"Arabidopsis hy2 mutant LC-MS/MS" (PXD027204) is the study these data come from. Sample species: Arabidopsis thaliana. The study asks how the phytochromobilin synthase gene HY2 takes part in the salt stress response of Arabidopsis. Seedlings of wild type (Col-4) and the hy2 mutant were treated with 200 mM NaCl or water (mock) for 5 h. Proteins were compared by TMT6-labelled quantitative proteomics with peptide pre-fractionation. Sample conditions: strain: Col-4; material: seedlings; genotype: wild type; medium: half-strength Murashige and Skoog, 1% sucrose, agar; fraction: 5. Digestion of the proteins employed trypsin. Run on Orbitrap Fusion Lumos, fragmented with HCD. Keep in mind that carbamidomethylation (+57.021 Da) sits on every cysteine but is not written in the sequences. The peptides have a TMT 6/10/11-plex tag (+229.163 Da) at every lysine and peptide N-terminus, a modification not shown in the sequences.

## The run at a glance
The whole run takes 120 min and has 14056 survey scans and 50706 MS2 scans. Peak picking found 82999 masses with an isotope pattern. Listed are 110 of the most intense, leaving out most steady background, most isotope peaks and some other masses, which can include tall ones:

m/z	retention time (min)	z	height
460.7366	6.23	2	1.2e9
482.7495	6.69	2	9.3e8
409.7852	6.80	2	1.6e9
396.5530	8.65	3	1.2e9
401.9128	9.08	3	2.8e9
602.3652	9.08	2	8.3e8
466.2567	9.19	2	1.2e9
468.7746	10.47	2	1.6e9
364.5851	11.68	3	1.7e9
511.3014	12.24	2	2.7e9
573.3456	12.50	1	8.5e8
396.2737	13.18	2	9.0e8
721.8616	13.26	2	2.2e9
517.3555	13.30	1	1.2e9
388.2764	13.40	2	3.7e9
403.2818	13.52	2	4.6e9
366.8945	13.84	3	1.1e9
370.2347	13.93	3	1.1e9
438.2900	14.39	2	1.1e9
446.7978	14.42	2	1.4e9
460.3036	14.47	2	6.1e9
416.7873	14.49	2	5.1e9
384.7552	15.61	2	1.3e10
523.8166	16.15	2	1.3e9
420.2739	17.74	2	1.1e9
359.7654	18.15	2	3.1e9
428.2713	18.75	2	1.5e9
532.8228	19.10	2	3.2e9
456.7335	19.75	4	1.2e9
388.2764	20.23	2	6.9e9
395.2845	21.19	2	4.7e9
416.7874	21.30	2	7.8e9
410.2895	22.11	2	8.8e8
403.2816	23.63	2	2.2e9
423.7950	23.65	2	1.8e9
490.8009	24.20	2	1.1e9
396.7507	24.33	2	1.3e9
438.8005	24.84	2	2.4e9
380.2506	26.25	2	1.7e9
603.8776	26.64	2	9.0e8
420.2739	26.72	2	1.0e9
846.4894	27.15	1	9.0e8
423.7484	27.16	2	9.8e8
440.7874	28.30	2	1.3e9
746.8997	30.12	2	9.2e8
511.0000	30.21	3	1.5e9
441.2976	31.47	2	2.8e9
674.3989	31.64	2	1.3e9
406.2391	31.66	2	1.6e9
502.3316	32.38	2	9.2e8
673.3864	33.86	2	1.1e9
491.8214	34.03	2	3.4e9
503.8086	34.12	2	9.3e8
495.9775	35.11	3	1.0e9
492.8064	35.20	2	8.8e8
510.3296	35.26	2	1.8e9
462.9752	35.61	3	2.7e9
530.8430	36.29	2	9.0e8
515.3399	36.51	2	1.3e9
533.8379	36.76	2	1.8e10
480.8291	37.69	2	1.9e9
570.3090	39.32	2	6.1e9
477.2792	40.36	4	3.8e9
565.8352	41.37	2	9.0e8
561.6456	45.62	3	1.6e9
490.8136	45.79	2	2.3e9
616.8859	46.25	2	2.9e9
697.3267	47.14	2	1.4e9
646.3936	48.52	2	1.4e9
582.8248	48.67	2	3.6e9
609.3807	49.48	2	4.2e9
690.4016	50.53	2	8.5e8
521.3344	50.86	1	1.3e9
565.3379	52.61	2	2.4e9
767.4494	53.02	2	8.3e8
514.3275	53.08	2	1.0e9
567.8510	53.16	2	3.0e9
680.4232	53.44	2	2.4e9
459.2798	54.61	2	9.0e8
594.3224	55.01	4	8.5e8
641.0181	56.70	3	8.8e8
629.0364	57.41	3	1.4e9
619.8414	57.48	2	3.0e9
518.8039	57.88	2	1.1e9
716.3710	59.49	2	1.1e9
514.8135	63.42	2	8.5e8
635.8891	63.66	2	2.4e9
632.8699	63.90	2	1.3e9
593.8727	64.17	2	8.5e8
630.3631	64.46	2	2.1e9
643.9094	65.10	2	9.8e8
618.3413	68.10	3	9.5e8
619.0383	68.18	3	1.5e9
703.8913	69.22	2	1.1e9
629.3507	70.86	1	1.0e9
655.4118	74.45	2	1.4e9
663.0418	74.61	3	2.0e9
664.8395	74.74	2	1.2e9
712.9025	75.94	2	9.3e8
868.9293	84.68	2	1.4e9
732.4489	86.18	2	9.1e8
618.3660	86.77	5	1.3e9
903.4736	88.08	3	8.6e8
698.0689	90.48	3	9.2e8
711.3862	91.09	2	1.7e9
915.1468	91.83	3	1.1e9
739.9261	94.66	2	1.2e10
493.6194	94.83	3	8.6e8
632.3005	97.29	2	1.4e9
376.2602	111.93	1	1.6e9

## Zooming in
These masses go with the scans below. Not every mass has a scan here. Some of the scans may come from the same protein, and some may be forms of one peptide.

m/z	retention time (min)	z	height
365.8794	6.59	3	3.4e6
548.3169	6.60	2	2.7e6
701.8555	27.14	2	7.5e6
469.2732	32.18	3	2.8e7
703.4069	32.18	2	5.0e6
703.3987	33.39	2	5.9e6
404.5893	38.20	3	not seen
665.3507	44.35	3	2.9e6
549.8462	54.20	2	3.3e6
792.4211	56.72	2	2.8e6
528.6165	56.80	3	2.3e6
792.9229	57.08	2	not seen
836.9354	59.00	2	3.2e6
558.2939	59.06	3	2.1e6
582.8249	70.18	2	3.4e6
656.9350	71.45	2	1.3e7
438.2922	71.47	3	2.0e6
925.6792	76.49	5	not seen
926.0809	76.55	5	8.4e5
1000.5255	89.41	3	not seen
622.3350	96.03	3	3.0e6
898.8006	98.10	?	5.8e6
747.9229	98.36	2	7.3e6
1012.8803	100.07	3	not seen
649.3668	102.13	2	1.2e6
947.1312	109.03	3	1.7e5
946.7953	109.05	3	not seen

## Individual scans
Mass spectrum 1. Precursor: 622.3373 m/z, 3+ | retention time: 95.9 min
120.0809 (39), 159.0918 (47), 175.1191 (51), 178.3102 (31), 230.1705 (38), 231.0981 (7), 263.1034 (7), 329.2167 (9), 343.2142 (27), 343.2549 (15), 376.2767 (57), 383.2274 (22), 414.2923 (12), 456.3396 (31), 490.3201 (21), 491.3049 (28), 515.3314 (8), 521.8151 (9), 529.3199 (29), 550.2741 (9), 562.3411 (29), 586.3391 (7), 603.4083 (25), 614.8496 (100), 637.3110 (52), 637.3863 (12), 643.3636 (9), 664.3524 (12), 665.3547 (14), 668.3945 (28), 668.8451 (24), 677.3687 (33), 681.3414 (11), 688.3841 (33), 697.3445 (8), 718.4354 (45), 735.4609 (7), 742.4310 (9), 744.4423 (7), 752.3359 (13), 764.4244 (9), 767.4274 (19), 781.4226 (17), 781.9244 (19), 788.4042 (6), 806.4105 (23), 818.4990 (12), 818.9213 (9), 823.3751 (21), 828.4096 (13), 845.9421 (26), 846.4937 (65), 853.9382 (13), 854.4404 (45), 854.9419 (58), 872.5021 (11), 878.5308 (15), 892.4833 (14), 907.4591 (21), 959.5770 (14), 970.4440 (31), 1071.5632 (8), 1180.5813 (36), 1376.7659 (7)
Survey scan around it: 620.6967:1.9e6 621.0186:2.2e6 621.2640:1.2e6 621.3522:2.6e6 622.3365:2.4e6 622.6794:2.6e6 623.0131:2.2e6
Explained peaks: 175.1191 y(1) | 637.3110 y(4) | 752.3359 y(5) | 823.3751 y(6) | 970.4440 y(7) | 1180.5813 y(9) | 668.8451 y(10)^2+ | 414.2923 b(2) | 529.3199 b(3) | 343.2142 b(4)^2+ | 521.8151 b(7)^2+ | 614.8496 b(9)^2+ | 688.3841 b(10)^2+ | 781.4226 b(11)^2+ | 845.9421 b(12)^2+ | 668.3945 b(4)-17 | 383.2274 b(5)-17^2+ | 878.5308 b(6)-17 | 263.1034 int(DF) | 120.0809 imm F | 159.0918 imm W | 230.1705 tag ion | 781.9244 b(11)^2+ isotope
Leading candidate: AIDRPLFADFWER (very high)
From: S-adenosyl-L-methionine-dependent tRNA 4-demethylwyosine synthase (TYW1, Q8RXN5)
Likely interfering peptide: LIFDQLTEDADK/3 at m/z 622.68, with 376.2767 y(1) | 456.3396 b(2) | 491.3049 y(2) | 562.3411 y(3) | 603.4083 b(3) | 677.3687 y(4) | 718.4354 b(4) | 806.4105 y(5) | 846.4937 b(5) | 907.4591 y(6) | 959.5770 b(6)

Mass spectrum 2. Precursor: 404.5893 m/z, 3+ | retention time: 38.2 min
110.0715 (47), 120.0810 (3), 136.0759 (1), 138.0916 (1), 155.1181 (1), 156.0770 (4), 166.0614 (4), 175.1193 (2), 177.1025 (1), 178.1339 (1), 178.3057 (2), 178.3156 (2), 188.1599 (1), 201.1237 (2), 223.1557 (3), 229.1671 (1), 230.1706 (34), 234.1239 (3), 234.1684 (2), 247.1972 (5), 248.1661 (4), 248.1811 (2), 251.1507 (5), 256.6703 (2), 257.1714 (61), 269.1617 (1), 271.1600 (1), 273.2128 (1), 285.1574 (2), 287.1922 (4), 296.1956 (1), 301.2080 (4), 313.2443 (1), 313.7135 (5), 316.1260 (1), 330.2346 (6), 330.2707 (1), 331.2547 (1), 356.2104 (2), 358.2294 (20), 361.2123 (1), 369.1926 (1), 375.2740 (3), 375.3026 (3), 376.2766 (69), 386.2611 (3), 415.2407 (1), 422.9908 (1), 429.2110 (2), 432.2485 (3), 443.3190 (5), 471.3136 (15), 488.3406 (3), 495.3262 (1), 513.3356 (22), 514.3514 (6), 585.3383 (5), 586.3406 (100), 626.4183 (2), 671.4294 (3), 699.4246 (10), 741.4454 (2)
Explained peaks: 376.2766 y(1) | 513.3356 y(2) | 257.1714 y(2)^2+ | 626.4183 y(3) | 313.7135 y(3)^2+ | 741.4454 y(4) | 287.1922 b(1) | 358.2294 b(2) | 471.3136 b(3) | 586.3406 b(4) | 699.4246 b(5) | 495.3262 y(2)-18 | 330.2346 a(2) | 443.3190 a(3) | 671.4294 a(5) | 223.1557 int(LH-28) | 251.1507 int(LH) | 110.0715 imm H | 230.1706 tag ion
Leading candidate: GALDLHK (very high)
From: S-adenosyl-L-methionine-dependent tRNA 4-demethylwyosine synthase (TYW1, Q8RXN5)

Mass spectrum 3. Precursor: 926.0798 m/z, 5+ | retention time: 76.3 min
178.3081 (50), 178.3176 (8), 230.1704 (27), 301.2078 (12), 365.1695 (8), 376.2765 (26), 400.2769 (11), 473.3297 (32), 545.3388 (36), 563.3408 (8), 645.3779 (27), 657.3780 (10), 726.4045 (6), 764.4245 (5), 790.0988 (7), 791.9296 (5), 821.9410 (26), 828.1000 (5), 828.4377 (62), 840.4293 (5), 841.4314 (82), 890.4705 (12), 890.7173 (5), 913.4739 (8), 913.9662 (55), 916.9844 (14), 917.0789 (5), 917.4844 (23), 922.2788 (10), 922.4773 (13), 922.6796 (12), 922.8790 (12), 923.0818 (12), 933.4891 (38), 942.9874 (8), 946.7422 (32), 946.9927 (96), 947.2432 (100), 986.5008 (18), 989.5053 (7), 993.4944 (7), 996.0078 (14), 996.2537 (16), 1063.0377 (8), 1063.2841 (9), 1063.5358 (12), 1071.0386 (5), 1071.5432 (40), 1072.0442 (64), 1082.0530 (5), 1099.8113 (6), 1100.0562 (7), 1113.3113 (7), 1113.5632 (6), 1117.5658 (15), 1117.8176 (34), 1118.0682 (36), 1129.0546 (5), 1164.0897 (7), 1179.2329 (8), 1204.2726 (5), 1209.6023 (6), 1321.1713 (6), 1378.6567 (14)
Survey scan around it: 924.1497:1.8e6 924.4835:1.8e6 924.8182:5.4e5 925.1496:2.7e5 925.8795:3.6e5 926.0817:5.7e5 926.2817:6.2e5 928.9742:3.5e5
Explained peaks: 376.2765 y(1) | 645.3779 y(4) | 545.3388 y(6)^2+ | 913.4739 y(12)^2+ | 993.4944 y(13)^2+ | 1071.5432 y(15)^2+ | 1129.0546 y(16)^2+ | 933.4891 y(19)^3+ | 301.2078 b(1) | 400.2769 b(2) | 563.3408 b(3) | 726.4045 b(4) | 841.4314 b(5) | 791.9296 b(10)^2+ | 913.9662 b(12)^2+ | 790.0988 b(15)^3+ | 828.4377 b(16)^3+ | 1179.2329 b(25)^3+ | 1063.0377 y(15)-17^2+ | 922.2788 precursor-17^5+ | 657.3780 int(DPSK) | 230.1704 tag ion | 922.4773 precursor-17^5+ isotope | 922.6796 precursor-17^5+ 2nd isotope | 922.8790 precursor-17^5+ 3rd isotope | 1063.5358 y(15)-17^2+ isotope | 1072.0442 y(15)^2+ isotope
Leading candidate: AVYYDPETGKEDPSKN[Deamidated]GVCSNFLCDSKPGDK isolated at M+2 (high)
From: Ferredoxin--NADP reductase, root isozyme 2, chloroplastic (RFNR2, Q9S9P8)

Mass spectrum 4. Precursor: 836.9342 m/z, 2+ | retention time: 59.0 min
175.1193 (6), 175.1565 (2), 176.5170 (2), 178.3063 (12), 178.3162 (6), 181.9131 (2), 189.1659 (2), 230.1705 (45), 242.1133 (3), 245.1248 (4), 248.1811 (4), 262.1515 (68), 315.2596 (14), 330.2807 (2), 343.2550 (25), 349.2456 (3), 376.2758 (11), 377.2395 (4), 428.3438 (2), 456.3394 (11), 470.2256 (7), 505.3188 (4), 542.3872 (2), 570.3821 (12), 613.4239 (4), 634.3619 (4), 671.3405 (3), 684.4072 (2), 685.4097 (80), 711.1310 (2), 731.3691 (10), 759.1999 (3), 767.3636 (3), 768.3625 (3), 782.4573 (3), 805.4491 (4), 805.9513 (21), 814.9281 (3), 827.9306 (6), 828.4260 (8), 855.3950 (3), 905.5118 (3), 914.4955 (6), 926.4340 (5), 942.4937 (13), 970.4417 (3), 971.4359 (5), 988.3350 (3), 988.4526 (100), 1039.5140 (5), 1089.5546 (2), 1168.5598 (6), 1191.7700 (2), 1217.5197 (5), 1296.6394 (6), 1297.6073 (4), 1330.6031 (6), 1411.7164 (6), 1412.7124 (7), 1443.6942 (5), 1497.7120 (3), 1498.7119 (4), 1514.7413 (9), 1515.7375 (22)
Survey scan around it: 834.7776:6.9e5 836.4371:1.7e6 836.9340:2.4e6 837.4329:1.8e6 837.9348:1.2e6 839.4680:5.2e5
Explained peaks: 175.1193 y(1) | 262.1515 y(2) | 731.3691 y(7) | 988.4526 y(9) | 1217.5197 y(11) | 1330.6031 y(12) | 343.2550 b(1) | 456.3394 b(2) | 570.3821 b(3) | 685.4097 b(4) | 782.4573 b(5) | 942.4937 b(6) | 1411.7164 b(11) | 245.1248 y(2)-17 | 970.4417 y(9)-18 | 971.4359 y(9)-17 | 315.2596 a(1) | 428.3438 a(2) | 542.3872 a(3) | 914.4955 a(6) | 827.9306 precursor-18^2+ | 828.4260 precursor-17^2+ | 242.1133 int(PGS) | 470.2256 int(PGSLD) | 230.1705 tag ion | 1412.7124 b(11) isotope
Leading candidate: LLNDPCPGSLDSR (very high)
From: Protein-tyrosine-phosphatase MKP1 (MKP1, Q9C5S1)

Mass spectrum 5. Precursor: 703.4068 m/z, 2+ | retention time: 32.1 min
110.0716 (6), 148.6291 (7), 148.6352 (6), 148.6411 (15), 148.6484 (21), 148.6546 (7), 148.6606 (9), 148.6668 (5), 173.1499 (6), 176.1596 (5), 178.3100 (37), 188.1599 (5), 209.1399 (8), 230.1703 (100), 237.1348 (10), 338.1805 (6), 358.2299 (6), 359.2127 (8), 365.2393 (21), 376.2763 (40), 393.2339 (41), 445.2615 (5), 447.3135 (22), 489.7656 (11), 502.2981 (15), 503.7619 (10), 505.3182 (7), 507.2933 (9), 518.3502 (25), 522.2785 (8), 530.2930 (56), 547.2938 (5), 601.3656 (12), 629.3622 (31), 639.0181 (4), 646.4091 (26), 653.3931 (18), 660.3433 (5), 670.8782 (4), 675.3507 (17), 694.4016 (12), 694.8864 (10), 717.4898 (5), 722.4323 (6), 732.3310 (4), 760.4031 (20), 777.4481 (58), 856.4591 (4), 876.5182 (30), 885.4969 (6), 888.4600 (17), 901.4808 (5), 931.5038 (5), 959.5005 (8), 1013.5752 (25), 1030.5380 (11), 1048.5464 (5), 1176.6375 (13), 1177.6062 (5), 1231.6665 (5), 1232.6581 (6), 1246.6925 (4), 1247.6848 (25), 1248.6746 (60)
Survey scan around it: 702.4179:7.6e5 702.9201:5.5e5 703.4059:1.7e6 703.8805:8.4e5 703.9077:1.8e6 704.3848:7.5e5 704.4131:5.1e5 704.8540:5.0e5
Explained peaks: 376.2763 y(1) | 447.3135 y(2) | 518.3502 y(3) | 646.4091 y(4) | 777.4481 y(5) | 876.5182 y(6) | 1013.5752 y(7) | 507.2933 y(7)^2+ | 393.2339 b(1) | 530.2930 b(2) | 629.3622 b(3) | 760.4031 b(4) | 888.4600 b(5) | 959.5005 b(6) | 1030.5380 b(7) | 365.2393 a(1) | 502.2981 a(2) | 601.3656 a(3) | 931.5038 a(6) | 694.4016 precursor-18^2+ | 694.8864 precursor-17^2+ | 209.1399 int(HV-28) | 237.1348 int(HV) | 110.0716 imm H | 230.1703 tag ion
Leading candidate: YHVMQAAK (very high)
From: Pyruvate dehydrogenase E1 component subunit beta-2, chloroplastic (PDH-E1 BETA, Q9C6Z3) (or a close relative)

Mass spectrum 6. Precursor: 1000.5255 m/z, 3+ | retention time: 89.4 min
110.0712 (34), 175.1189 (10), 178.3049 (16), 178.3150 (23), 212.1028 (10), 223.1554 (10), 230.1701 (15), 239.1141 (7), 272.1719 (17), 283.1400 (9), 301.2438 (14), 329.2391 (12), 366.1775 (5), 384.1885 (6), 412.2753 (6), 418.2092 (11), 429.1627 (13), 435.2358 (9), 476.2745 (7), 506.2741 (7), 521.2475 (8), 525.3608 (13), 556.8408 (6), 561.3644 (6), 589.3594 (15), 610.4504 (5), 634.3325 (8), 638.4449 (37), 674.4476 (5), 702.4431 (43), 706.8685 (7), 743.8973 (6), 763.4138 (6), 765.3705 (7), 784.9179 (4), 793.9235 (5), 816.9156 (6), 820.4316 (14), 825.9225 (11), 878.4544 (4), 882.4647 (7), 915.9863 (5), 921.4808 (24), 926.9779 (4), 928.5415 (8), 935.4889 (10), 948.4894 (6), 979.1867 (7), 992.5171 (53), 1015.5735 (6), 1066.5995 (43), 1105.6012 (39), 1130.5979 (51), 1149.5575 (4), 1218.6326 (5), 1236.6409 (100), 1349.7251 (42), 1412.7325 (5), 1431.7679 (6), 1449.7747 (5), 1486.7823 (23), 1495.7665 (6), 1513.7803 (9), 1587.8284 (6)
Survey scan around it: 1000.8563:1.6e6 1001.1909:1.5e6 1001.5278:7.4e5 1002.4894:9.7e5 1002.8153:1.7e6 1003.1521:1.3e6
Explained peaks: 175.1189 y(1) | 435.2358 y(3) | 506.2741 y(4) | 763.4138 y(7) | 820.4316 y(8) | 921.4808 y(9) | 992.5171 y(10) | 1105.6012 y(11) | 1236.6409 y(12) | 1349.7251 y(13) | 1486.7823 y(14) | 743.8973 y(14)^2+ | 1587.8284 y(15) | 935.4889 y(18)^2+ | 1149.5575 y(22)^2+ | 329.2391 b(1) | 476.2745 b(2) | 589.3594 b(3) | 702.4431 b(4) | 928.5415 b(6) | 1015.5735 b(7) | 1130.5979 b(8) | 1412.7325 b(11) | 1513.7803 b(12) | 825.9225 b(13)^2+ | 882.4647 b(14)^2+ | 418.2092 y(3)-17 | 1218.6326 y(12)-18 | 878.4544 y(17)-17^2+ | 926.9779 y(18)-17^2+ | 412.2753 b(2)-64 | 525.3608 b(3)-64 | 638.4449 b(4)-64 | 1066.5995 b(8)-64 | 1449.7747 b(12)-64 | 1495.7665 b(12)-18 | 816.9156 b(13)-18^2+ | 301.2438 a(1) | 561.3644 a(3) | 674.4476 a(4) | 979.1867 precursor-64^3+ | 212.1028 int(PN) | 239.1141 int(TH) | 283.1400 int(PNA) | 384.1885 int(PNAT) | 429.1627 int(PESD) | 521.2475 int(PNATH) | 634.3325 int(PNATHI) | 110.0712 imm H | 230.1701 tag ion
Leading candidate: VM[Oxidation]LLPESDPNATHIMIATGTGVAPYR (very high)
From: Ferredoxin--NADP reductase, root isozyme 2, chloroplastic (RFNR2, Q9S9P8)

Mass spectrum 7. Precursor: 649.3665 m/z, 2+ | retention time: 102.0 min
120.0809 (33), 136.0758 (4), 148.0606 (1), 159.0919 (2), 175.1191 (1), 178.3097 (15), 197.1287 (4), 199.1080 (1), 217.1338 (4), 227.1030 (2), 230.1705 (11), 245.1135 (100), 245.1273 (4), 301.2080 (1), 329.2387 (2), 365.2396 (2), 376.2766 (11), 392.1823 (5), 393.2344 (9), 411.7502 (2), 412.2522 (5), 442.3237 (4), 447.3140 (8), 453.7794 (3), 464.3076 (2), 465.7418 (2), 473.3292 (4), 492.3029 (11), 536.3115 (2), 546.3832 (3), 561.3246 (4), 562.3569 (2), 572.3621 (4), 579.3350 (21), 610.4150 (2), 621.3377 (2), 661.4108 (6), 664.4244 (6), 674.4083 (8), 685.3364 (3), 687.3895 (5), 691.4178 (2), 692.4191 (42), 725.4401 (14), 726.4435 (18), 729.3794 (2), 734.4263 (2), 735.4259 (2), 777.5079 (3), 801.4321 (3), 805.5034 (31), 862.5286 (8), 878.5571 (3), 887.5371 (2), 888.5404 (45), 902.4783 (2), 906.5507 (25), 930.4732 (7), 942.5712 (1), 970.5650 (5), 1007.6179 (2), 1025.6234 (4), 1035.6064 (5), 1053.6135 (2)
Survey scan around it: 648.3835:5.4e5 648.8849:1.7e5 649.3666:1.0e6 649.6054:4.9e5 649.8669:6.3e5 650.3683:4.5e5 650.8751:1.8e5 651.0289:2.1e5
Explained peaks: 148.0606 y(1) | 245.1135 y(2) | 392.1823 y(3) | 393.2344 b(1) | 492.3029 b(2) | 579.3350 b(3) | 692.4191 b(4) | 805.5034 b(5) | 906.5507 b(6) | 1053.6135 b(7) | 227.1030 y(2)-18 | 561.3246 b(3)-18 | 674.4083 b(4)-18 | 888.5404 b(6)-18 | 1035.6064 b(7)-18 | 365.2396 a(1) | 464.3076 a(2) | 664.4244 a(4) | 777.5079 a(5) | 878.5571 a(6) | 1025.6234 a(7) | 217.1338 int(FP-28) | 245.1273 int(FP) | 120.0809 imm F | 136.0758 imm Y | 230.1705 tag ion
Leading candidate: YVSLLTFPE (very high)
From: Peptidase A1 domain-containing protein (At1g66180, A0A5S9WPU0)

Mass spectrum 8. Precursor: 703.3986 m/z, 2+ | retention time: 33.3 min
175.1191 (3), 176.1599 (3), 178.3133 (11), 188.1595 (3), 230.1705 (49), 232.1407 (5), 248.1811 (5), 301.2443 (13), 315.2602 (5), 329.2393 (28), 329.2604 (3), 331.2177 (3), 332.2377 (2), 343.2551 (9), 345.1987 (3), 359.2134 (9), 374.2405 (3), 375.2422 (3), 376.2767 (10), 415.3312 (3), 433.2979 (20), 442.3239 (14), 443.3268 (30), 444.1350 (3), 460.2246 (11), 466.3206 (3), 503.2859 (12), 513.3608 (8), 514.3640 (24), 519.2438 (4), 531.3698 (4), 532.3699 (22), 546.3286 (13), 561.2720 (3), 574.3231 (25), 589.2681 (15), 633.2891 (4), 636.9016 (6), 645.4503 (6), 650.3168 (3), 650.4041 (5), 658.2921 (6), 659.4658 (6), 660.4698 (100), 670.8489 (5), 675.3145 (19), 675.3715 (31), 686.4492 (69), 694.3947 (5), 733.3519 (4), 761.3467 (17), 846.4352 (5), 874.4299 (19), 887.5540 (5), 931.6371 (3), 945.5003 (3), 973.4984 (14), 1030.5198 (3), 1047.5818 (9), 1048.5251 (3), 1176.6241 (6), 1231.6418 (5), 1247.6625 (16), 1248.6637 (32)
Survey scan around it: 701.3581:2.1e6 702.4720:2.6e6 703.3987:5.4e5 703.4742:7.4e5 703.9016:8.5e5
Explained peaks: 376.2767 y(1) | 433.2979 y(2) | 532.3699 y(3) | 645.4503 y(4) | 887.5540 y(7) | 1047.5818 y(8) | 359.2134 b(1) | 519.2438 b(2) | 633.2891 b(4) | 761.3467 b(5) | 874.4299 b(6) | 973.4984 b(7) | 1030.5198 b(8) | 331.2177 a(1) | 733.3519 a(5) | 846.4352 a(6) | 945.5003 a(7) | 694.3947 precursor-18^2+ | 230.1705 tag ion
Leading candidate: ECGGQIVGK (very high)
From: Conserved oligomeric Golgi complex subunit 1 (COG1, Q9FFF3)

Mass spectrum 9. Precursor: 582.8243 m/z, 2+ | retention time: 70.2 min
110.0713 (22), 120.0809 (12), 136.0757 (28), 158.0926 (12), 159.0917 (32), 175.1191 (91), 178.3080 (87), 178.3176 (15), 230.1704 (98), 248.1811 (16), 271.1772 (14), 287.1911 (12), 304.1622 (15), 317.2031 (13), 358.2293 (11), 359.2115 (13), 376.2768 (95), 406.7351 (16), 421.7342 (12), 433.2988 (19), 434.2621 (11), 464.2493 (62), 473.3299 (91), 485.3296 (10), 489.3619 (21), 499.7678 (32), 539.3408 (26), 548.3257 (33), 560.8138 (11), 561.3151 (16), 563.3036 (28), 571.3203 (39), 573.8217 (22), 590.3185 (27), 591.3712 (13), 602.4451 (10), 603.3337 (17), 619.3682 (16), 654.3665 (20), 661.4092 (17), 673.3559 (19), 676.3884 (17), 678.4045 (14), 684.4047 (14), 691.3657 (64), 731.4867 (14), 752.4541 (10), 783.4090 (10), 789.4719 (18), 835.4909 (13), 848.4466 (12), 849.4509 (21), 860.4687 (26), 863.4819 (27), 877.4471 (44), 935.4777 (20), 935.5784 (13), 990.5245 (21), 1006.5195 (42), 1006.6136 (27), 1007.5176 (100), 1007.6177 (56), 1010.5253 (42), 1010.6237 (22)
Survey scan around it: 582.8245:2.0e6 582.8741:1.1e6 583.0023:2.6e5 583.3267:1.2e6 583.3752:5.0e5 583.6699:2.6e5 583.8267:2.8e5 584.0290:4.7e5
Explained peaks: 175.1191 y(1) | 848.4466 y(6) | 317.2031 b(1) | 590.3185 b(3) | 691.3657 b(4) | 877.4471 b(5) | 990.5245 b(6) | 158.0926 y(1)-17 | 271.1772 y(2)-17 | 673.3559 b(4)-18 | 849.4509 a(5) | 573.8217 precursor-18^2+ | 159.0917 imm W | 230.1704 tag ion
Leading candidate: SCLTWLR (high)
From: Conserved oligomeric Golgi complex subunit 1 (COG1, Q9FFF3)

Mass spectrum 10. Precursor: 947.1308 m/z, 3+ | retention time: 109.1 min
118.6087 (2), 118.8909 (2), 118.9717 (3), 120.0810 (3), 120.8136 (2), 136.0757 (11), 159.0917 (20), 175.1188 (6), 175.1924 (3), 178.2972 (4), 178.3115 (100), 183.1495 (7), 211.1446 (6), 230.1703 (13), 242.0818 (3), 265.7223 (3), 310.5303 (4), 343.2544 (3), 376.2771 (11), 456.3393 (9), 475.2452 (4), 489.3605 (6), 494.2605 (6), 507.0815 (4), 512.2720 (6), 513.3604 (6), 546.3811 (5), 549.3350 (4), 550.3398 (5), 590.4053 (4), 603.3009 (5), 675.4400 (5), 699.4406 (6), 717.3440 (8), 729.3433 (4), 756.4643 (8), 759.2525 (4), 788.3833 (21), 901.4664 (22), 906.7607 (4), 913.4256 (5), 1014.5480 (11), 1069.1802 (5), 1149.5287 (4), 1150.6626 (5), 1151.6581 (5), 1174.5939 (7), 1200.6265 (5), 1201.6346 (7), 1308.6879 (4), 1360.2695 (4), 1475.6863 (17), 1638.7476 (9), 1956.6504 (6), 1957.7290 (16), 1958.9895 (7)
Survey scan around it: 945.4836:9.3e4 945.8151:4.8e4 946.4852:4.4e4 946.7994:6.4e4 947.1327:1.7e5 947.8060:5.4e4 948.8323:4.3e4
Explained peaks: 175.1188 y(1) | 475.2452 y(3) | 603.3009 y(4) | 717.3440 y(5) | 788.3833 y(6) | 901.4664 y(7) | 1014.5480 y(8) | 1200.6265 y(9) | 343.2544 b(1) | 456.3393 b(2) | 513.3604 b(3) | 699.4406 b(4) | 756.4643 b(5) | 1174.5939 b(9) | 1475.6863 b(12) | 1638.7476 b(13) | 136.0757 imm Y | 159.0917 imm W | 230.1703 tag ion | 1201.6346 y(9) isotope
Leading candidate: LIGWGTSDDGEDYWLLANQWNR isolated at M+1 (very high)
From: Cathepsin B-like protease 1 (CATHB1, F4HVZ1) (or a close relative)

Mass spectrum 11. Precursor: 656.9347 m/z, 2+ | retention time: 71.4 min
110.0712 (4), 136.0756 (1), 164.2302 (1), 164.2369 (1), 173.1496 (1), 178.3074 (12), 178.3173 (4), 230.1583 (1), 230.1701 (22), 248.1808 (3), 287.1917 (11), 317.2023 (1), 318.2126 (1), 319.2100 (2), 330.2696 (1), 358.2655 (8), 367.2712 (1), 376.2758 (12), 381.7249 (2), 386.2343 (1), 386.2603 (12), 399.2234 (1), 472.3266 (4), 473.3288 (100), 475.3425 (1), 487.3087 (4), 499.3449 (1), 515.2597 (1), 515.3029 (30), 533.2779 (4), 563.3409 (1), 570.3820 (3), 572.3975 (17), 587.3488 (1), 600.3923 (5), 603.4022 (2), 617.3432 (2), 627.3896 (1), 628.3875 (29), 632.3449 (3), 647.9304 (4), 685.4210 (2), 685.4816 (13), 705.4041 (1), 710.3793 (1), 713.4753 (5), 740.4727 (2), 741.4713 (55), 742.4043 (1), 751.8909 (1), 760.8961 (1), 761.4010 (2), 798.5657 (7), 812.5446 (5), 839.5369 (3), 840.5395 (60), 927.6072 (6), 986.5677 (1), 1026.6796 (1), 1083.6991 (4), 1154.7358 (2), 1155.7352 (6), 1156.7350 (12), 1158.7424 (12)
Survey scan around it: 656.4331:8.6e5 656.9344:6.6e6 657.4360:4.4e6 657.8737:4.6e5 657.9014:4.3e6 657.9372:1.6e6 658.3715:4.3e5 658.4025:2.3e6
Explained peaks: 376.2758 y(1) | 473.3288 y(2) | 572.3975 y(3) | 685.4816 y(4) | 798.5657 y(5) | 927.6072 y(6) | 1026.6796 y(7) | 287.1917 b(1) | 386.2603 b(2) | 515.3029 b(3) | 628.3875 b(4) | 741.4713 b(5) | 840.5395 b(6) | 358.2655 a(2) | 487.3087 a(3) | 600.3923 a(4) | 713.4753 a(5) | 812.5446 a(6) | 647.9304 precursor-18^2+ | 230.1701 tag ion
Leading candidate: GVEILVPK (very high)
From: Peptidase A1 domain-containing protein (At1g66180, A0A5S9WPU0)

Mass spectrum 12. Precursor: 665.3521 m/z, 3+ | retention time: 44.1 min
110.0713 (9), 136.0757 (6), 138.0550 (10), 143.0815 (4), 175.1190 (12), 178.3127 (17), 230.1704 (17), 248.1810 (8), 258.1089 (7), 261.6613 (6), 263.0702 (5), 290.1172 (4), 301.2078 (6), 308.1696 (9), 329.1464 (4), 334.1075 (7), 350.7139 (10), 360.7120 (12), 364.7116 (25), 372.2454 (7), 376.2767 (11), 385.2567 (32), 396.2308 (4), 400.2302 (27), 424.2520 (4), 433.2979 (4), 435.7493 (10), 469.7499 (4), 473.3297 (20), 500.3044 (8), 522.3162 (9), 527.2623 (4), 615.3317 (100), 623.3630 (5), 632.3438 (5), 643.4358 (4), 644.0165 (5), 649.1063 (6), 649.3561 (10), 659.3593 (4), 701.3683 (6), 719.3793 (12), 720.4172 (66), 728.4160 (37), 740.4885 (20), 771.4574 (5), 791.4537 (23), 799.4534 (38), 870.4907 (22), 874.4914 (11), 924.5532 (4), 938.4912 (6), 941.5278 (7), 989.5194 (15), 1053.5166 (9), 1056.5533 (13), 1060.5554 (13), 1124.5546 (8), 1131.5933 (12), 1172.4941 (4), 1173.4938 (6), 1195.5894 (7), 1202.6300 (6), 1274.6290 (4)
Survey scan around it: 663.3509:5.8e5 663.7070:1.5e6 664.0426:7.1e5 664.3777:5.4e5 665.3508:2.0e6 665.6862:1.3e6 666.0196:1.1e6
Explained peaks: 175.1190 y(1) | 385.2567 y(3) | 522.3162 y(4) | 261.6613 y(4)^2+ | 623.3630 y(5) | 720.4172 y(6) | 360.7120 y(6)^2+ | 791.4537 y(7) | 396.2308 y(7)^2+ | 938.4912 y(8) | 469.7499 y(8)^2+ | 1053.5166 y(9) | 527.2623 y(9)^2+ | 1124.5546 y(10) | 1195.5894 y(11) | 301.2078 b(1) | 372.2454 b(2) | 500.3044 b(3) | 615.3317 b(4) | 728.4160 b(5) | 799.4534 b(6) | 870.4907 b(7) | 941.5278 b(8) | 1056.5533 b(9) | 1274.6290 b(11) | 874.4914 y(8)-64 | 989.5194 y(9)-64 | 1060.5554 y(10)-64 | 1131.5933 y(11)-64 | 1202.6300 y(12)-64 | 771.4574 a(6) | 644.0165 precursor-64^3+ | 143.0815 int(AA) | 258.1089 int(AAD) | 263.0702 int(DM[Oxidation]) | 329.1464 int(AAAD) | 334.1075 int(ADM[Oxidation]) | 110.0713 imm H | 230.1704 tag ion
Leading candidate: AAQDIAAADM[Oxidation]APTHPIR (very high)
From: 14-3-3-like protein G-BOX factor 14 lambda (GRF6, P48349)

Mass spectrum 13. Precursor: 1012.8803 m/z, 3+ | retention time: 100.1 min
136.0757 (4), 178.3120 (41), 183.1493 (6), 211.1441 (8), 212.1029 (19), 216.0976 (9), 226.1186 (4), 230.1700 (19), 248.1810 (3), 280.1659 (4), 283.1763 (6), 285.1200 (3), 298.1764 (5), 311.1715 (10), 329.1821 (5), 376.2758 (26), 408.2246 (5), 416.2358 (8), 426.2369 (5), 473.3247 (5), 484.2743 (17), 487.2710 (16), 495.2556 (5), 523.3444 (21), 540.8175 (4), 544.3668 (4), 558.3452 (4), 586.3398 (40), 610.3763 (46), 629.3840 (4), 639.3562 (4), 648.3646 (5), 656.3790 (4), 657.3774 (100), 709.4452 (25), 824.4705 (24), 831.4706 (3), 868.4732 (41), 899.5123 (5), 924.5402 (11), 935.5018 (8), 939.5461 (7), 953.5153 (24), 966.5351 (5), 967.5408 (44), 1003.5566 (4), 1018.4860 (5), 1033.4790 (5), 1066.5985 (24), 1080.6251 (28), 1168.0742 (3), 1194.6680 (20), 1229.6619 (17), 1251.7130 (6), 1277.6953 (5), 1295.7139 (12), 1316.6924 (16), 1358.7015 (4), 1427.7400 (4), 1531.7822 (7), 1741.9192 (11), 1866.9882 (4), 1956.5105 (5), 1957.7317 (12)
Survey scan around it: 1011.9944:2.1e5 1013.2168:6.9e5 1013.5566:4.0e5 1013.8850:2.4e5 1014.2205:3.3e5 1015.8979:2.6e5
Explained peaks: -
Leading candidate: no peptide assigned

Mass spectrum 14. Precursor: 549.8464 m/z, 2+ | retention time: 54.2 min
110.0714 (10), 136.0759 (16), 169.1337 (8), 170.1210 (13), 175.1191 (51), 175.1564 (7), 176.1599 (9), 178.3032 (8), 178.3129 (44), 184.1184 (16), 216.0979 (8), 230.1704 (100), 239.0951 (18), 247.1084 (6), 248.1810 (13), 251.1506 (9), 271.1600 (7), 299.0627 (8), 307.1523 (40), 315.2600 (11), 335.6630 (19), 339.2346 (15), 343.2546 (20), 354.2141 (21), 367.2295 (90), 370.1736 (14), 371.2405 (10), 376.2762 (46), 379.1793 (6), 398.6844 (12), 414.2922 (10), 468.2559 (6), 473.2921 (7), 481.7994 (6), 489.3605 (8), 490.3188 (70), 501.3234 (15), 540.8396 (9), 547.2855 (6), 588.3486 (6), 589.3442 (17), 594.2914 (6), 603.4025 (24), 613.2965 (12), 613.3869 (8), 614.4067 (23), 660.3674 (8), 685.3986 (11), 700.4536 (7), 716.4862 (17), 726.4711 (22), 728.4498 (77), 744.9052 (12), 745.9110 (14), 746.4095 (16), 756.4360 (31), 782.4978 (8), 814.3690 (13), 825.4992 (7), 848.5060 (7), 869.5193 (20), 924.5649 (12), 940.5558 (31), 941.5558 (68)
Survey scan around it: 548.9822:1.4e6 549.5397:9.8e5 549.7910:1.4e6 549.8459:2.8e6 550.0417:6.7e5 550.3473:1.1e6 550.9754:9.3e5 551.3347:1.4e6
Explained peaks: 175.1191 y(1) | 371.2405 y(3) | 685.3986 y(6) | 756.4360 y(7) | 343.2546 b(1) | 414.2922 b(2) | 501.3234 b(3) | 614.4067 b(4) | 728.4498 b(5) | 825.4992 b(6) | 924.5649 b(7) | 354.2141 y(3)-17 | 468.2559 y(4)-17 | 315.2600 a(1) | 700.4536 a(5) | 540.8396 precursor-18^2+ | 230.1704 tag ion
Leading candidate: LASLNPVR (very high)
From: Conserved oligomeric Golgi complex subunit 1 (COG1, Q9FFF3)

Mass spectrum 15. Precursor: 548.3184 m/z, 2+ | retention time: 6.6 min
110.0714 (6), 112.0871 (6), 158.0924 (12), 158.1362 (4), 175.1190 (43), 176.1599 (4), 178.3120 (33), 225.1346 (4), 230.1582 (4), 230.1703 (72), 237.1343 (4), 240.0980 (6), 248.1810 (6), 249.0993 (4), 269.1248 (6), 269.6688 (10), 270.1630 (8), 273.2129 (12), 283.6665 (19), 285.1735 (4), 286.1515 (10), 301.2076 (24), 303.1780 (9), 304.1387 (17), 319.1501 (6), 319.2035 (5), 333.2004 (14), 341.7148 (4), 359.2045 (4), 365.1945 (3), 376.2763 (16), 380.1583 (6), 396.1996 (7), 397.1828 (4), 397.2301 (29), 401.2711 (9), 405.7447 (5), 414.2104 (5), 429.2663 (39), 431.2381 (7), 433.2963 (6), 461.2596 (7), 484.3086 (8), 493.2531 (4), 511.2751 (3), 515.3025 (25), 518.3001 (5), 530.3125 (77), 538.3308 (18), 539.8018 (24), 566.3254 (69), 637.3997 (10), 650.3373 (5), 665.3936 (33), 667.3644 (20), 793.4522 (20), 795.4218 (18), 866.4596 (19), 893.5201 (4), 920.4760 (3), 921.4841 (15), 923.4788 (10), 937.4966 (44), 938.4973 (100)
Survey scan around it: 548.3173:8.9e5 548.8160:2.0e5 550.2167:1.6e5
Explained peaks: 175.1190 y(1) | 303.1780 y(2) | 431.2381 y(3) | 667.3644 y(5) | 795.4218 y(6) | 301.2076 b(1) | 429.2663 b(2) | 566.3254 b(3) | 665.3936 b(4) | 333.2004 b(4)^2+ | 793.4522 b(5) | 397.2301 b(5)^2+ | 461.2596 b(6)^2+ | 158.0924 y(1)-17 | 286.1515 y(2)-17 | 414.2104 y(3)-17 | 650.3373 y(5)-17 | 273.2129 a(1) | 401.2711 a(2) | 538.3308 a(3) | 637.3997 a(4) | 539.8018 precursor-17^2+ | 237.1343 int(HV) | 365.1945 int(QHV) | 493.2531 int(QHVQ) | 110.0714 imm H | 112.0871 imm R-17 | 230.1703 tag ion
Leading candidate: AQHVQQR (very high)
From: Conserved oligomeric Golgi complex subunit 1 (COG1, Q9FFF3)

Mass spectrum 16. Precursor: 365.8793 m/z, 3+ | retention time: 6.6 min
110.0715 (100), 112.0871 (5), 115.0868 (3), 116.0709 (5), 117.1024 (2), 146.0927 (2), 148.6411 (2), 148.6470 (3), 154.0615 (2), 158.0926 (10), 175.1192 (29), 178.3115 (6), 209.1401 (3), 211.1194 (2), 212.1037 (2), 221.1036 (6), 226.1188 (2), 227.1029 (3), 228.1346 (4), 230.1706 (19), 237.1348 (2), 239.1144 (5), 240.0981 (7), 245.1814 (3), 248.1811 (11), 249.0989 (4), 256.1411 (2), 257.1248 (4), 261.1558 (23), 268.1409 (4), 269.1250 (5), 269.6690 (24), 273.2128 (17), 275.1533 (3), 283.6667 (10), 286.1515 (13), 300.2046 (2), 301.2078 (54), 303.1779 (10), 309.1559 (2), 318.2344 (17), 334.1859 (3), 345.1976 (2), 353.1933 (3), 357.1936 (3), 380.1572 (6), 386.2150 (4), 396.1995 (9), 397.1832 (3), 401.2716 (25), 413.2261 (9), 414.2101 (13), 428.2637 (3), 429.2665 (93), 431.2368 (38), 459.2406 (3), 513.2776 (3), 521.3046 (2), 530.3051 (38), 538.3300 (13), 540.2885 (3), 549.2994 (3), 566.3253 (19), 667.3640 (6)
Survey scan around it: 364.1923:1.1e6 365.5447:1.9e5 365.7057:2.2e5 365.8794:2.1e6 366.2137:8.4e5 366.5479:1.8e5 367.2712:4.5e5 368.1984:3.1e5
Same neutral mass as scan 15, in a different charge state and at about the same time. The peaks in common include scan 15's b(1), b(2), b(3), y(1), y(2), y(3) and y(5).
Explained peaks: 175.1192 y(1) | 303.1779 y(2) | 431.2368 y(3) | 530.3051 y(4) | 667.3640 y(5) | 334.1859 y(5)^2+ | 301.2078 b(1) | 429.2665 b(2) | 566.3253 b(3) | 283.6667 b(3)^2+ | 158.0926 y(1)-17 | 286.1515 y(2)-17 | 413.2261 y(3)-18 | 414.2101 y(3)-17 | 513.2776 y(4)-17 | 549.2994 b(3)-17 | 275.1533 b(3)-17^2+ | 273.2128 a(1) | 401.2716 a(2) | 538.3300 a(3) | 209.1401 int(HV-28) | 228.1346 int(VQ) | 237.1348 int(HV) | 257.1248 int(QQ) | 110.0715 imm H | 112.0871 imm R-17 | 230.1706 tag ion
Leading candidate: AQHVQQR (very high)
From: Conserved oligomeric Golgi complex subunit 1 (COG1, Q9FFF3)

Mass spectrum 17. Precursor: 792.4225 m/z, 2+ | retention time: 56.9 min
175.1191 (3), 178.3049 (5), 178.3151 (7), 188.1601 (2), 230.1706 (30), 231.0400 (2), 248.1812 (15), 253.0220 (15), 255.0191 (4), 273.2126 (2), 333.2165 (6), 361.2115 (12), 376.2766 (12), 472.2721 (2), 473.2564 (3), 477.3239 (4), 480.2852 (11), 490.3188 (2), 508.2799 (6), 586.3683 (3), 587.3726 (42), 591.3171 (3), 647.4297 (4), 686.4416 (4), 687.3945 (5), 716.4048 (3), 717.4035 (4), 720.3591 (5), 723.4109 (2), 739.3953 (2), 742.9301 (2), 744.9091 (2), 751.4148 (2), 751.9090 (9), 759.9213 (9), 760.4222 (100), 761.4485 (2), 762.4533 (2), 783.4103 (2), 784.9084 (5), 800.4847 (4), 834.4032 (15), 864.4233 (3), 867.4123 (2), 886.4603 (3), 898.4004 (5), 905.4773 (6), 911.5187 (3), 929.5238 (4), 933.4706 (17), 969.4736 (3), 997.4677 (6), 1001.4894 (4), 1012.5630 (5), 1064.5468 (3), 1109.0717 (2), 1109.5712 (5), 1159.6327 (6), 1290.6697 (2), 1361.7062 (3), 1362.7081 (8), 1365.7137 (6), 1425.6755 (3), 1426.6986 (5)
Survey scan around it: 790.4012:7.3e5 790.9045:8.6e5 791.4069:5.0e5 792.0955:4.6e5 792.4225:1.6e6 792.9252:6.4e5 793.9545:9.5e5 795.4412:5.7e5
Explained peaks: 376.2766 y(1) | 490.3188 y(2) | 587.3726 y(3) | 686.4416 y(4) | 800.4847 y(5) | 929.5238 y(6) | 361.2115 b(1) | 508.2799 b(2) | 898.4004 b(5) | 997.4677 b(6) | 911.5187 y(6)-18 | 1012.5630 y(7)-64 | 1159.6327 y(8)-64 | 591.3171 b(3)-64 | 720.3591 b(4)-64 | 834.4032 b(5)-64 | 933.4706 b(6)-64 | 333.2165 a(1) | 480.2852 a(2) | 969.4736 a(6) | 760.4222 precursor-64^2+ | 783.4103 precursor-18^2+ | 230.1706 tag ion
Leading candidate: MFM[Oxidation]ENVPNK (very high)
From: Ferredoxin--NADP reductase, root isozyme 2, chloroplastic (RFNR2, Q9S9P8)

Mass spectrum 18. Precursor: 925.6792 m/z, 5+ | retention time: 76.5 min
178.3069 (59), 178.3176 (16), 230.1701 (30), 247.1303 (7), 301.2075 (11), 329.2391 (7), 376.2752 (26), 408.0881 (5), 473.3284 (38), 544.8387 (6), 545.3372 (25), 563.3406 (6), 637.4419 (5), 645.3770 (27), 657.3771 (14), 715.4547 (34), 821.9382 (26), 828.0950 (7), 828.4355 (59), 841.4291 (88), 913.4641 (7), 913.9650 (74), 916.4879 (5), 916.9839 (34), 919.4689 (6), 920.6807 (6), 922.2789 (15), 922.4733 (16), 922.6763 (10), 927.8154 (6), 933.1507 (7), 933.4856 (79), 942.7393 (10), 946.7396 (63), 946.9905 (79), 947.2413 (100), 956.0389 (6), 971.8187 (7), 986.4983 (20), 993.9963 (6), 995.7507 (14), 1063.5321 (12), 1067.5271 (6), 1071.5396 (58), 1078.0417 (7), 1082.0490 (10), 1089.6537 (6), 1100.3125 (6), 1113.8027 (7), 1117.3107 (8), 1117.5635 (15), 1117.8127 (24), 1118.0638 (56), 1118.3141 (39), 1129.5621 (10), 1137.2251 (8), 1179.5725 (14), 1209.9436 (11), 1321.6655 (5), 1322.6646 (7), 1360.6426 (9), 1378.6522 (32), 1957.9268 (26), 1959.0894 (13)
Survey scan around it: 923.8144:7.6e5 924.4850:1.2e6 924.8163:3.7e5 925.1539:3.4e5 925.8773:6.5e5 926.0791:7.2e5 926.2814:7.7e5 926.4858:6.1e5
Explained peaks: 376.2752 y(1) | 645.3770 y(4) | 545.3372 y(6)^2+ | 1071.5396 y(15)^2+ | 933.4856 y(19)^3+ | 971.8187 y(20)^3+ | 301.2075 b(1) | 563.3406 b(3) | 841.4291 b(5) | 1067.5271 b(7) | 913.9650 b(12)^2+ | 828.4355 b(16)^3+ | 922.2789 precursor-17^5+ | 657.3771 int(DPSK) | 230.1701 tag ion | 922.4733 precursor-17^5+ isotope | 922.6763 precursor-17^5+ 2nd isotope
Leading candidate: AVYYDPETGKEDPSKN[Deamidated]GVCSNFLCDSKPGDK (high)
From: Ferredoxin--NADP reductase, root isozyme 2, chloroplastic (RFNR2, Q9S9P8)

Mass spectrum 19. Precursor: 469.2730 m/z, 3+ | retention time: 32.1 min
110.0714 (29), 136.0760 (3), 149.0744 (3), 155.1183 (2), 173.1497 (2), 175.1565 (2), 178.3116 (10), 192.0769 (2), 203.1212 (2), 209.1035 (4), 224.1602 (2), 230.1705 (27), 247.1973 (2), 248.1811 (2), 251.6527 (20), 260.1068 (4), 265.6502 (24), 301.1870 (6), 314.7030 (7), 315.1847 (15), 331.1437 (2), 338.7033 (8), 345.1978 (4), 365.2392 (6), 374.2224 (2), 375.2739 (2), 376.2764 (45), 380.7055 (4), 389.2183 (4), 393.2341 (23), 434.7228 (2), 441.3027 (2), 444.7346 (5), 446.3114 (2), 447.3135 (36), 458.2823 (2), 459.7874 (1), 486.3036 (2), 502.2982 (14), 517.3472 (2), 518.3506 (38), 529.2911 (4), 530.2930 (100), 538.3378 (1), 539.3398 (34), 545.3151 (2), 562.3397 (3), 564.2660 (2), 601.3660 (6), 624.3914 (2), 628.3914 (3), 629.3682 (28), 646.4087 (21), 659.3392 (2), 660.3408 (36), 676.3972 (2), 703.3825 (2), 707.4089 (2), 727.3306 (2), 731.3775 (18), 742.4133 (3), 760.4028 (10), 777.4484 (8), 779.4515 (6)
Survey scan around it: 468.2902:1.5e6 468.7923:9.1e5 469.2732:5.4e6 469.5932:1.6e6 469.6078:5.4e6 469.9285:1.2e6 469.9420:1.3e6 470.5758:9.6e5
Same neutral mass as scan 5, in a different charge state and at about the same time. The peaks in common include scan 5's b(2), b(3), b(4), y(1), y(2), y(3), y(4) and y(5).
Explained peaks: 376.2764 y(1) | 447.3135 y(2) | 224.1602 y(2)^2+ | 518.3506 y(3) | 646.4087 y(4) | 777.4484 y(5) | 393.2341 b(1) | 530.2930 b(2) | 265.6502 b(2)^2+ | 629.3682 b(3) | 315.1847 b(3)^2+ | 760.4028 b(4) | 380.7055 b(4)^2+ | 444.7346 b(5)^2+ | 365.2392 a(1) | 502.2982 a(2) | 601.3660 a(3) | 260.1068 int(MQ) | 331.1437 int(MQA) | 110.0714 imm H | 136.0760 imm Y | 230.1705 tag ion
Leading candidate: YHVMQAAK (very high)
From: Pyruvate dehydrogenase E1 component subunit beta-2, chloroplastic (PDH-E1 BETA, Q9C6Z3) (or a close relative)
Likely interfering peptide: DISDAHYK/3 at m/z 469.59, with 458.2823 b(2) | 539.3398 y(2) | 545.3151 b(3) | 660.3408 b(4) | 676.3972 y(3) | 731.3775 b(5)

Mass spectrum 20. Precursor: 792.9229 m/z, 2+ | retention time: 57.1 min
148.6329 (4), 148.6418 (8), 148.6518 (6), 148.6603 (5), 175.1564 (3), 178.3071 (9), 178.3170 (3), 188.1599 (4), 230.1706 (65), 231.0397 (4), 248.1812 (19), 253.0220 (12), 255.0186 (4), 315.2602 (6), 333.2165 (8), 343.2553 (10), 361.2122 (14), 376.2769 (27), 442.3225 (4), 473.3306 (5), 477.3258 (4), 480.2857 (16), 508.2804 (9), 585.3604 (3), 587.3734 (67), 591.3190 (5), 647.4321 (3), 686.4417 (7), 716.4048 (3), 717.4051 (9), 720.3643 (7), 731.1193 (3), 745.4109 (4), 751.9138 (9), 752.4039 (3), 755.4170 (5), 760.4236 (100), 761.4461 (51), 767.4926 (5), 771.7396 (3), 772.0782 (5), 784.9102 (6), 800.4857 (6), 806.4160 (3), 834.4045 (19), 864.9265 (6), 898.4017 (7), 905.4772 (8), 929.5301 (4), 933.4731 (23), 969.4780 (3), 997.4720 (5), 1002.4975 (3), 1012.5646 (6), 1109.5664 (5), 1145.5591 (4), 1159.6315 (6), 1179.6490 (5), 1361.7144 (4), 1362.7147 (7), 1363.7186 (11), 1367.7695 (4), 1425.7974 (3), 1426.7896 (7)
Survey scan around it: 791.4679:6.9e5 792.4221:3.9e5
Explained peaks: 376.2769 y(1) | 587.3734 y(3) | 686.4417 y(4) | 800.4857 y(5) | 929.5301 y(6) | 361.2122 b(1) | 508.2804 b(2) | 898.4017 b(5) | 997.4720 b(6) | 1012.5646 y(7)-64 | 1159.6315 y(8)-64 | 591.3190 b(3)-64 | 720.3643 b(4)-64 | 834.4045 b(5)-64 | 933.4731 b(6)-64 | 333.2165 a(1) | 480.2857 a(2) | 969.4780 a(6) | 760.4236 precursor-64^2+ | 230.1706 tag ion
Leading candidate: MFM[Oxidation]ENVPNK isolated at M+1 (very high)
From: Ferredoxin--NADP reductase, root isozyme 2, chloroplastic (RFNR2, Q9S9P8)

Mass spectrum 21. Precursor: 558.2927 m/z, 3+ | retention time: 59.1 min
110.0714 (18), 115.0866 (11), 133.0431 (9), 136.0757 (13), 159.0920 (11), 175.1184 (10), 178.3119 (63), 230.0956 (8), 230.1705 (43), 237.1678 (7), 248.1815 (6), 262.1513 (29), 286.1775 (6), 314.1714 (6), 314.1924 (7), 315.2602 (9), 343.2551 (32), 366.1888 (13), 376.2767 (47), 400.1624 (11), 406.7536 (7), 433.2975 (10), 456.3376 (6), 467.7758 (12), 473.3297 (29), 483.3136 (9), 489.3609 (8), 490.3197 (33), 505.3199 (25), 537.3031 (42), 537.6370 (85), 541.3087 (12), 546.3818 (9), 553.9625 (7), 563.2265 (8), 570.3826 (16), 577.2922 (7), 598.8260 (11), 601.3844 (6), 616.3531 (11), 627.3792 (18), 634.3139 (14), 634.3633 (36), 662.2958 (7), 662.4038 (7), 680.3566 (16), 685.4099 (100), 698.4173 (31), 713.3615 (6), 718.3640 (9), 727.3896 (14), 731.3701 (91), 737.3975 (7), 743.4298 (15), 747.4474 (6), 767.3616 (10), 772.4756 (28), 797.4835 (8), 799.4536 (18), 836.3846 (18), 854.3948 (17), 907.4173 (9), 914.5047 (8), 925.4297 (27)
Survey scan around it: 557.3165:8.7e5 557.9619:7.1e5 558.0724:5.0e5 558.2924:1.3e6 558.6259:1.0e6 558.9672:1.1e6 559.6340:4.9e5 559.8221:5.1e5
The same neutral mass as scan 4, in a different charge state and at about the same time. The peaks in common include that scan's b(1), b(2), b(3), b(4), y(1), y(2) and y(7).
Explained peaks: 175.1184 y(1) | 262.1513 y(2) | 577.2922 y(5) | 634.3139 y(6) | 731.3701 y(7) | 366.1888 y(7)^2+ | 343.2551 b(1) | 456.3376 b(2) | 570.3826 b(3) | 685.4099 b(4) | 713.3615 y(7)-18 | 315.2602 a(1) | 133.0431 imm C(cam) | 230.1705 tag ion
Leading candidate: LLNDPCPGSLDSR (very high)
From: Protein-tyrosine-phosphatase MKP1 (MKP1, Q9C5S1)
Likely interfering peptide: FCTESAIEEK/3 at m/z 557.96, with 376.2767 y(1) | 505.3199 y(2) | 634.3633 y(3) | 747.4474 y(4) | 767.3616 b(4) | 854.3948 b(5) | 925.4297 b(6)

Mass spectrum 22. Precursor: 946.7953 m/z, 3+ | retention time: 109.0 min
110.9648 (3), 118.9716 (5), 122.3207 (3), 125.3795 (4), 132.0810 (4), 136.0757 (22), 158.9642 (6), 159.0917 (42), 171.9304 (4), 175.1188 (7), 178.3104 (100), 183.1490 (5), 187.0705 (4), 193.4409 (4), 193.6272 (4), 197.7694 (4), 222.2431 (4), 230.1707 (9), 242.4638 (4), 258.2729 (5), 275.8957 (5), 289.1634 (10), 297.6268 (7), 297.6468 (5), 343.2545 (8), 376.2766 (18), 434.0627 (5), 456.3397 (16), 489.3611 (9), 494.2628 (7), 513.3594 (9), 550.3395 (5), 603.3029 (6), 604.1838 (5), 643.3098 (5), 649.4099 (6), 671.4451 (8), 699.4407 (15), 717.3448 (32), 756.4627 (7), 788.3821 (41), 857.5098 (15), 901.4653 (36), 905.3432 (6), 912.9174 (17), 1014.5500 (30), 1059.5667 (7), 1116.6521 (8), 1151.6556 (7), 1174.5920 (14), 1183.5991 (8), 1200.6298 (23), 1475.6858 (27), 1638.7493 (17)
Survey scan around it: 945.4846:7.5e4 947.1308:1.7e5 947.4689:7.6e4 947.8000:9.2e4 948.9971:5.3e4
Explained peaks: 175.1188 y(1) | 289.1634 y(2) | 603.3029 y(4) | 717.3448 y(5) | 788.3821 y(6) | 901.4653 y(7) | 1014.5500 y(8) | 1200.6298 y(9) | 343.2545 b(1) | 456.3397 b(2) | 513.3594 b(3) | 699.4407 b(4) | 756.4627 b(5) | 857.5098 b(6) | 1059.5667 b(8) | 1174.5920 b(9) | 1475.6858 b(12) | 1638.7493 b(13) | 1183.5991 y(9)-17 | 671.4451 a(4) | 187.0705 int(GE) | 136.0757 imm Y | 159.0917 imm W | 230.1707 tag ion
Leading candidate: LIGWGTSDDGEDYWLLANQWNR (very high)
From: Cathepsin B-like protease 1 (CATHB1, F4HVZ1) (or a close relative)

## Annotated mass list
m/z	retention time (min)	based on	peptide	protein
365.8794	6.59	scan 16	AQHVQQR	COG1
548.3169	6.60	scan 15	AQHVQQR	COG1
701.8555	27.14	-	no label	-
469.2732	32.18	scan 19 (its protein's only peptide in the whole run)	YHVMQAAK	PDH-E1 BETA (or a close relative) (rests on one peptide)
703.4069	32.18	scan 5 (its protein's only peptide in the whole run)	YHVMQAAK	PDH-E1 BETA (or a close relative) (rests on one peptide)
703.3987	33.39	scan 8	ECGGQIVGK	COG1
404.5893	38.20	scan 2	GALDLHK	TYW1
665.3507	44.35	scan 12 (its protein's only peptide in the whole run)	AAQDIAAADM[Oxidation]APTHPIR	GRF6 (rests on one peptide)
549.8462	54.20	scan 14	LASLNPVR	COG1
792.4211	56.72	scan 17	MFM[Oxidation]ENVPNK	RFNR2
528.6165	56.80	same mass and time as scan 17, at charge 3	MFM[Oxidation]ENVPNK	RFNR2
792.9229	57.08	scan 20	MFM[Oxidation]ENVPNK isolated at M+1	RFNR2
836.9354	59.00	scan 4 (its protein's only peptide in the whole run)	LLNDPCPGSLDSR	MKP1 (rests on one peptide)
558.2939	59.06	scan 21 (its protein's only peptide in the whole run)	LLNDPCPGSLDSR	MKP1 (rests on one peptide)
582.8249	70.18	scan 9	SCLTWLR	COG1
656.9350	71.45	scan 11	GVEILVPK	Peptidase A1 domain-containing protein (A0A5S9WPU0)
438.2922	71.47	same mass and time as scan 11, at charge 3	GVEILVPK	Peptidase A1 domain-containing protein (A0A5S9WPU0)
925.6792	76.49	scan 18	AVYYDPETGKEDPSKN[Deamidated]GVCSNFLCDSKPGDK	RFNR2
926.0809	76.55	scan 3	AVYYDPETGKEDPSKN[Deamidated]GVCSNFLCDSKPGDK isolated at M+2	RFNR2
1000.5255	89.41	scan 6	VM[Oxidation]LLPESDPNATHIMIATGTGVAPYR	RFNR2
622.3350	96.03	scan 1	AIDRPLFADFWER	TYW1
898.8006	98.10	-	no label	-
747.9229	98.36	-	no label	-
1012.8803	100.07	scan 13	no label	-
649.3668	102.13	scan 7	YVSLLTFPE	Peptidase A1 domain-containing protein (A0A5S9WPU0)
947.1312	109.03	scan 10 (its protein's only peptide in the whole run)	LIGWGTSDDGEDYWLLANQWNR isolated at M+1	CATHB1 (or a close relative) (rests on one peptide)
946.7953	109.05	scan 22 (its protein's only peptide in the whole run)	LIGWGTSDDGEDYWLLANQWNR	CATHB1 (or a close relative) (rests on one peptide)

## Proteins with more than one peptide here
- Scans 1 and 2: 2 peptides of S-adenosyl-L-methionine-dependent tRNA 4-demethylwyosine synthase (TYW1, Q8RXN5). These scans cover residues 364-370 and 459-471 of its 647 residues.
- Scans 3, 6, 17, 18 and 20: 3 peptides of Ferredoxin--NADP reductase, root isozyme 2, chloroplastic (RFNR2, Q9S9P8). These scans cover residues 182-212, 222-247 and 253-261 of its 382 residues.
- Scans 7 and 11: 2 peptides of Peptidase A1 domain-containing protein (At1g66180, A0A5S9WPU0). These scans cover residues 247-255 and 364-371 of its 430 residues.
- Scans 8, 9, 14, 15 and 16: 4 peptides of Conserved oligomeric Golgi complex subunit 1 (COG1, Q9FFF3). These scans cover residues 111-118, 157-163 and 347-362 of its 1068 residues.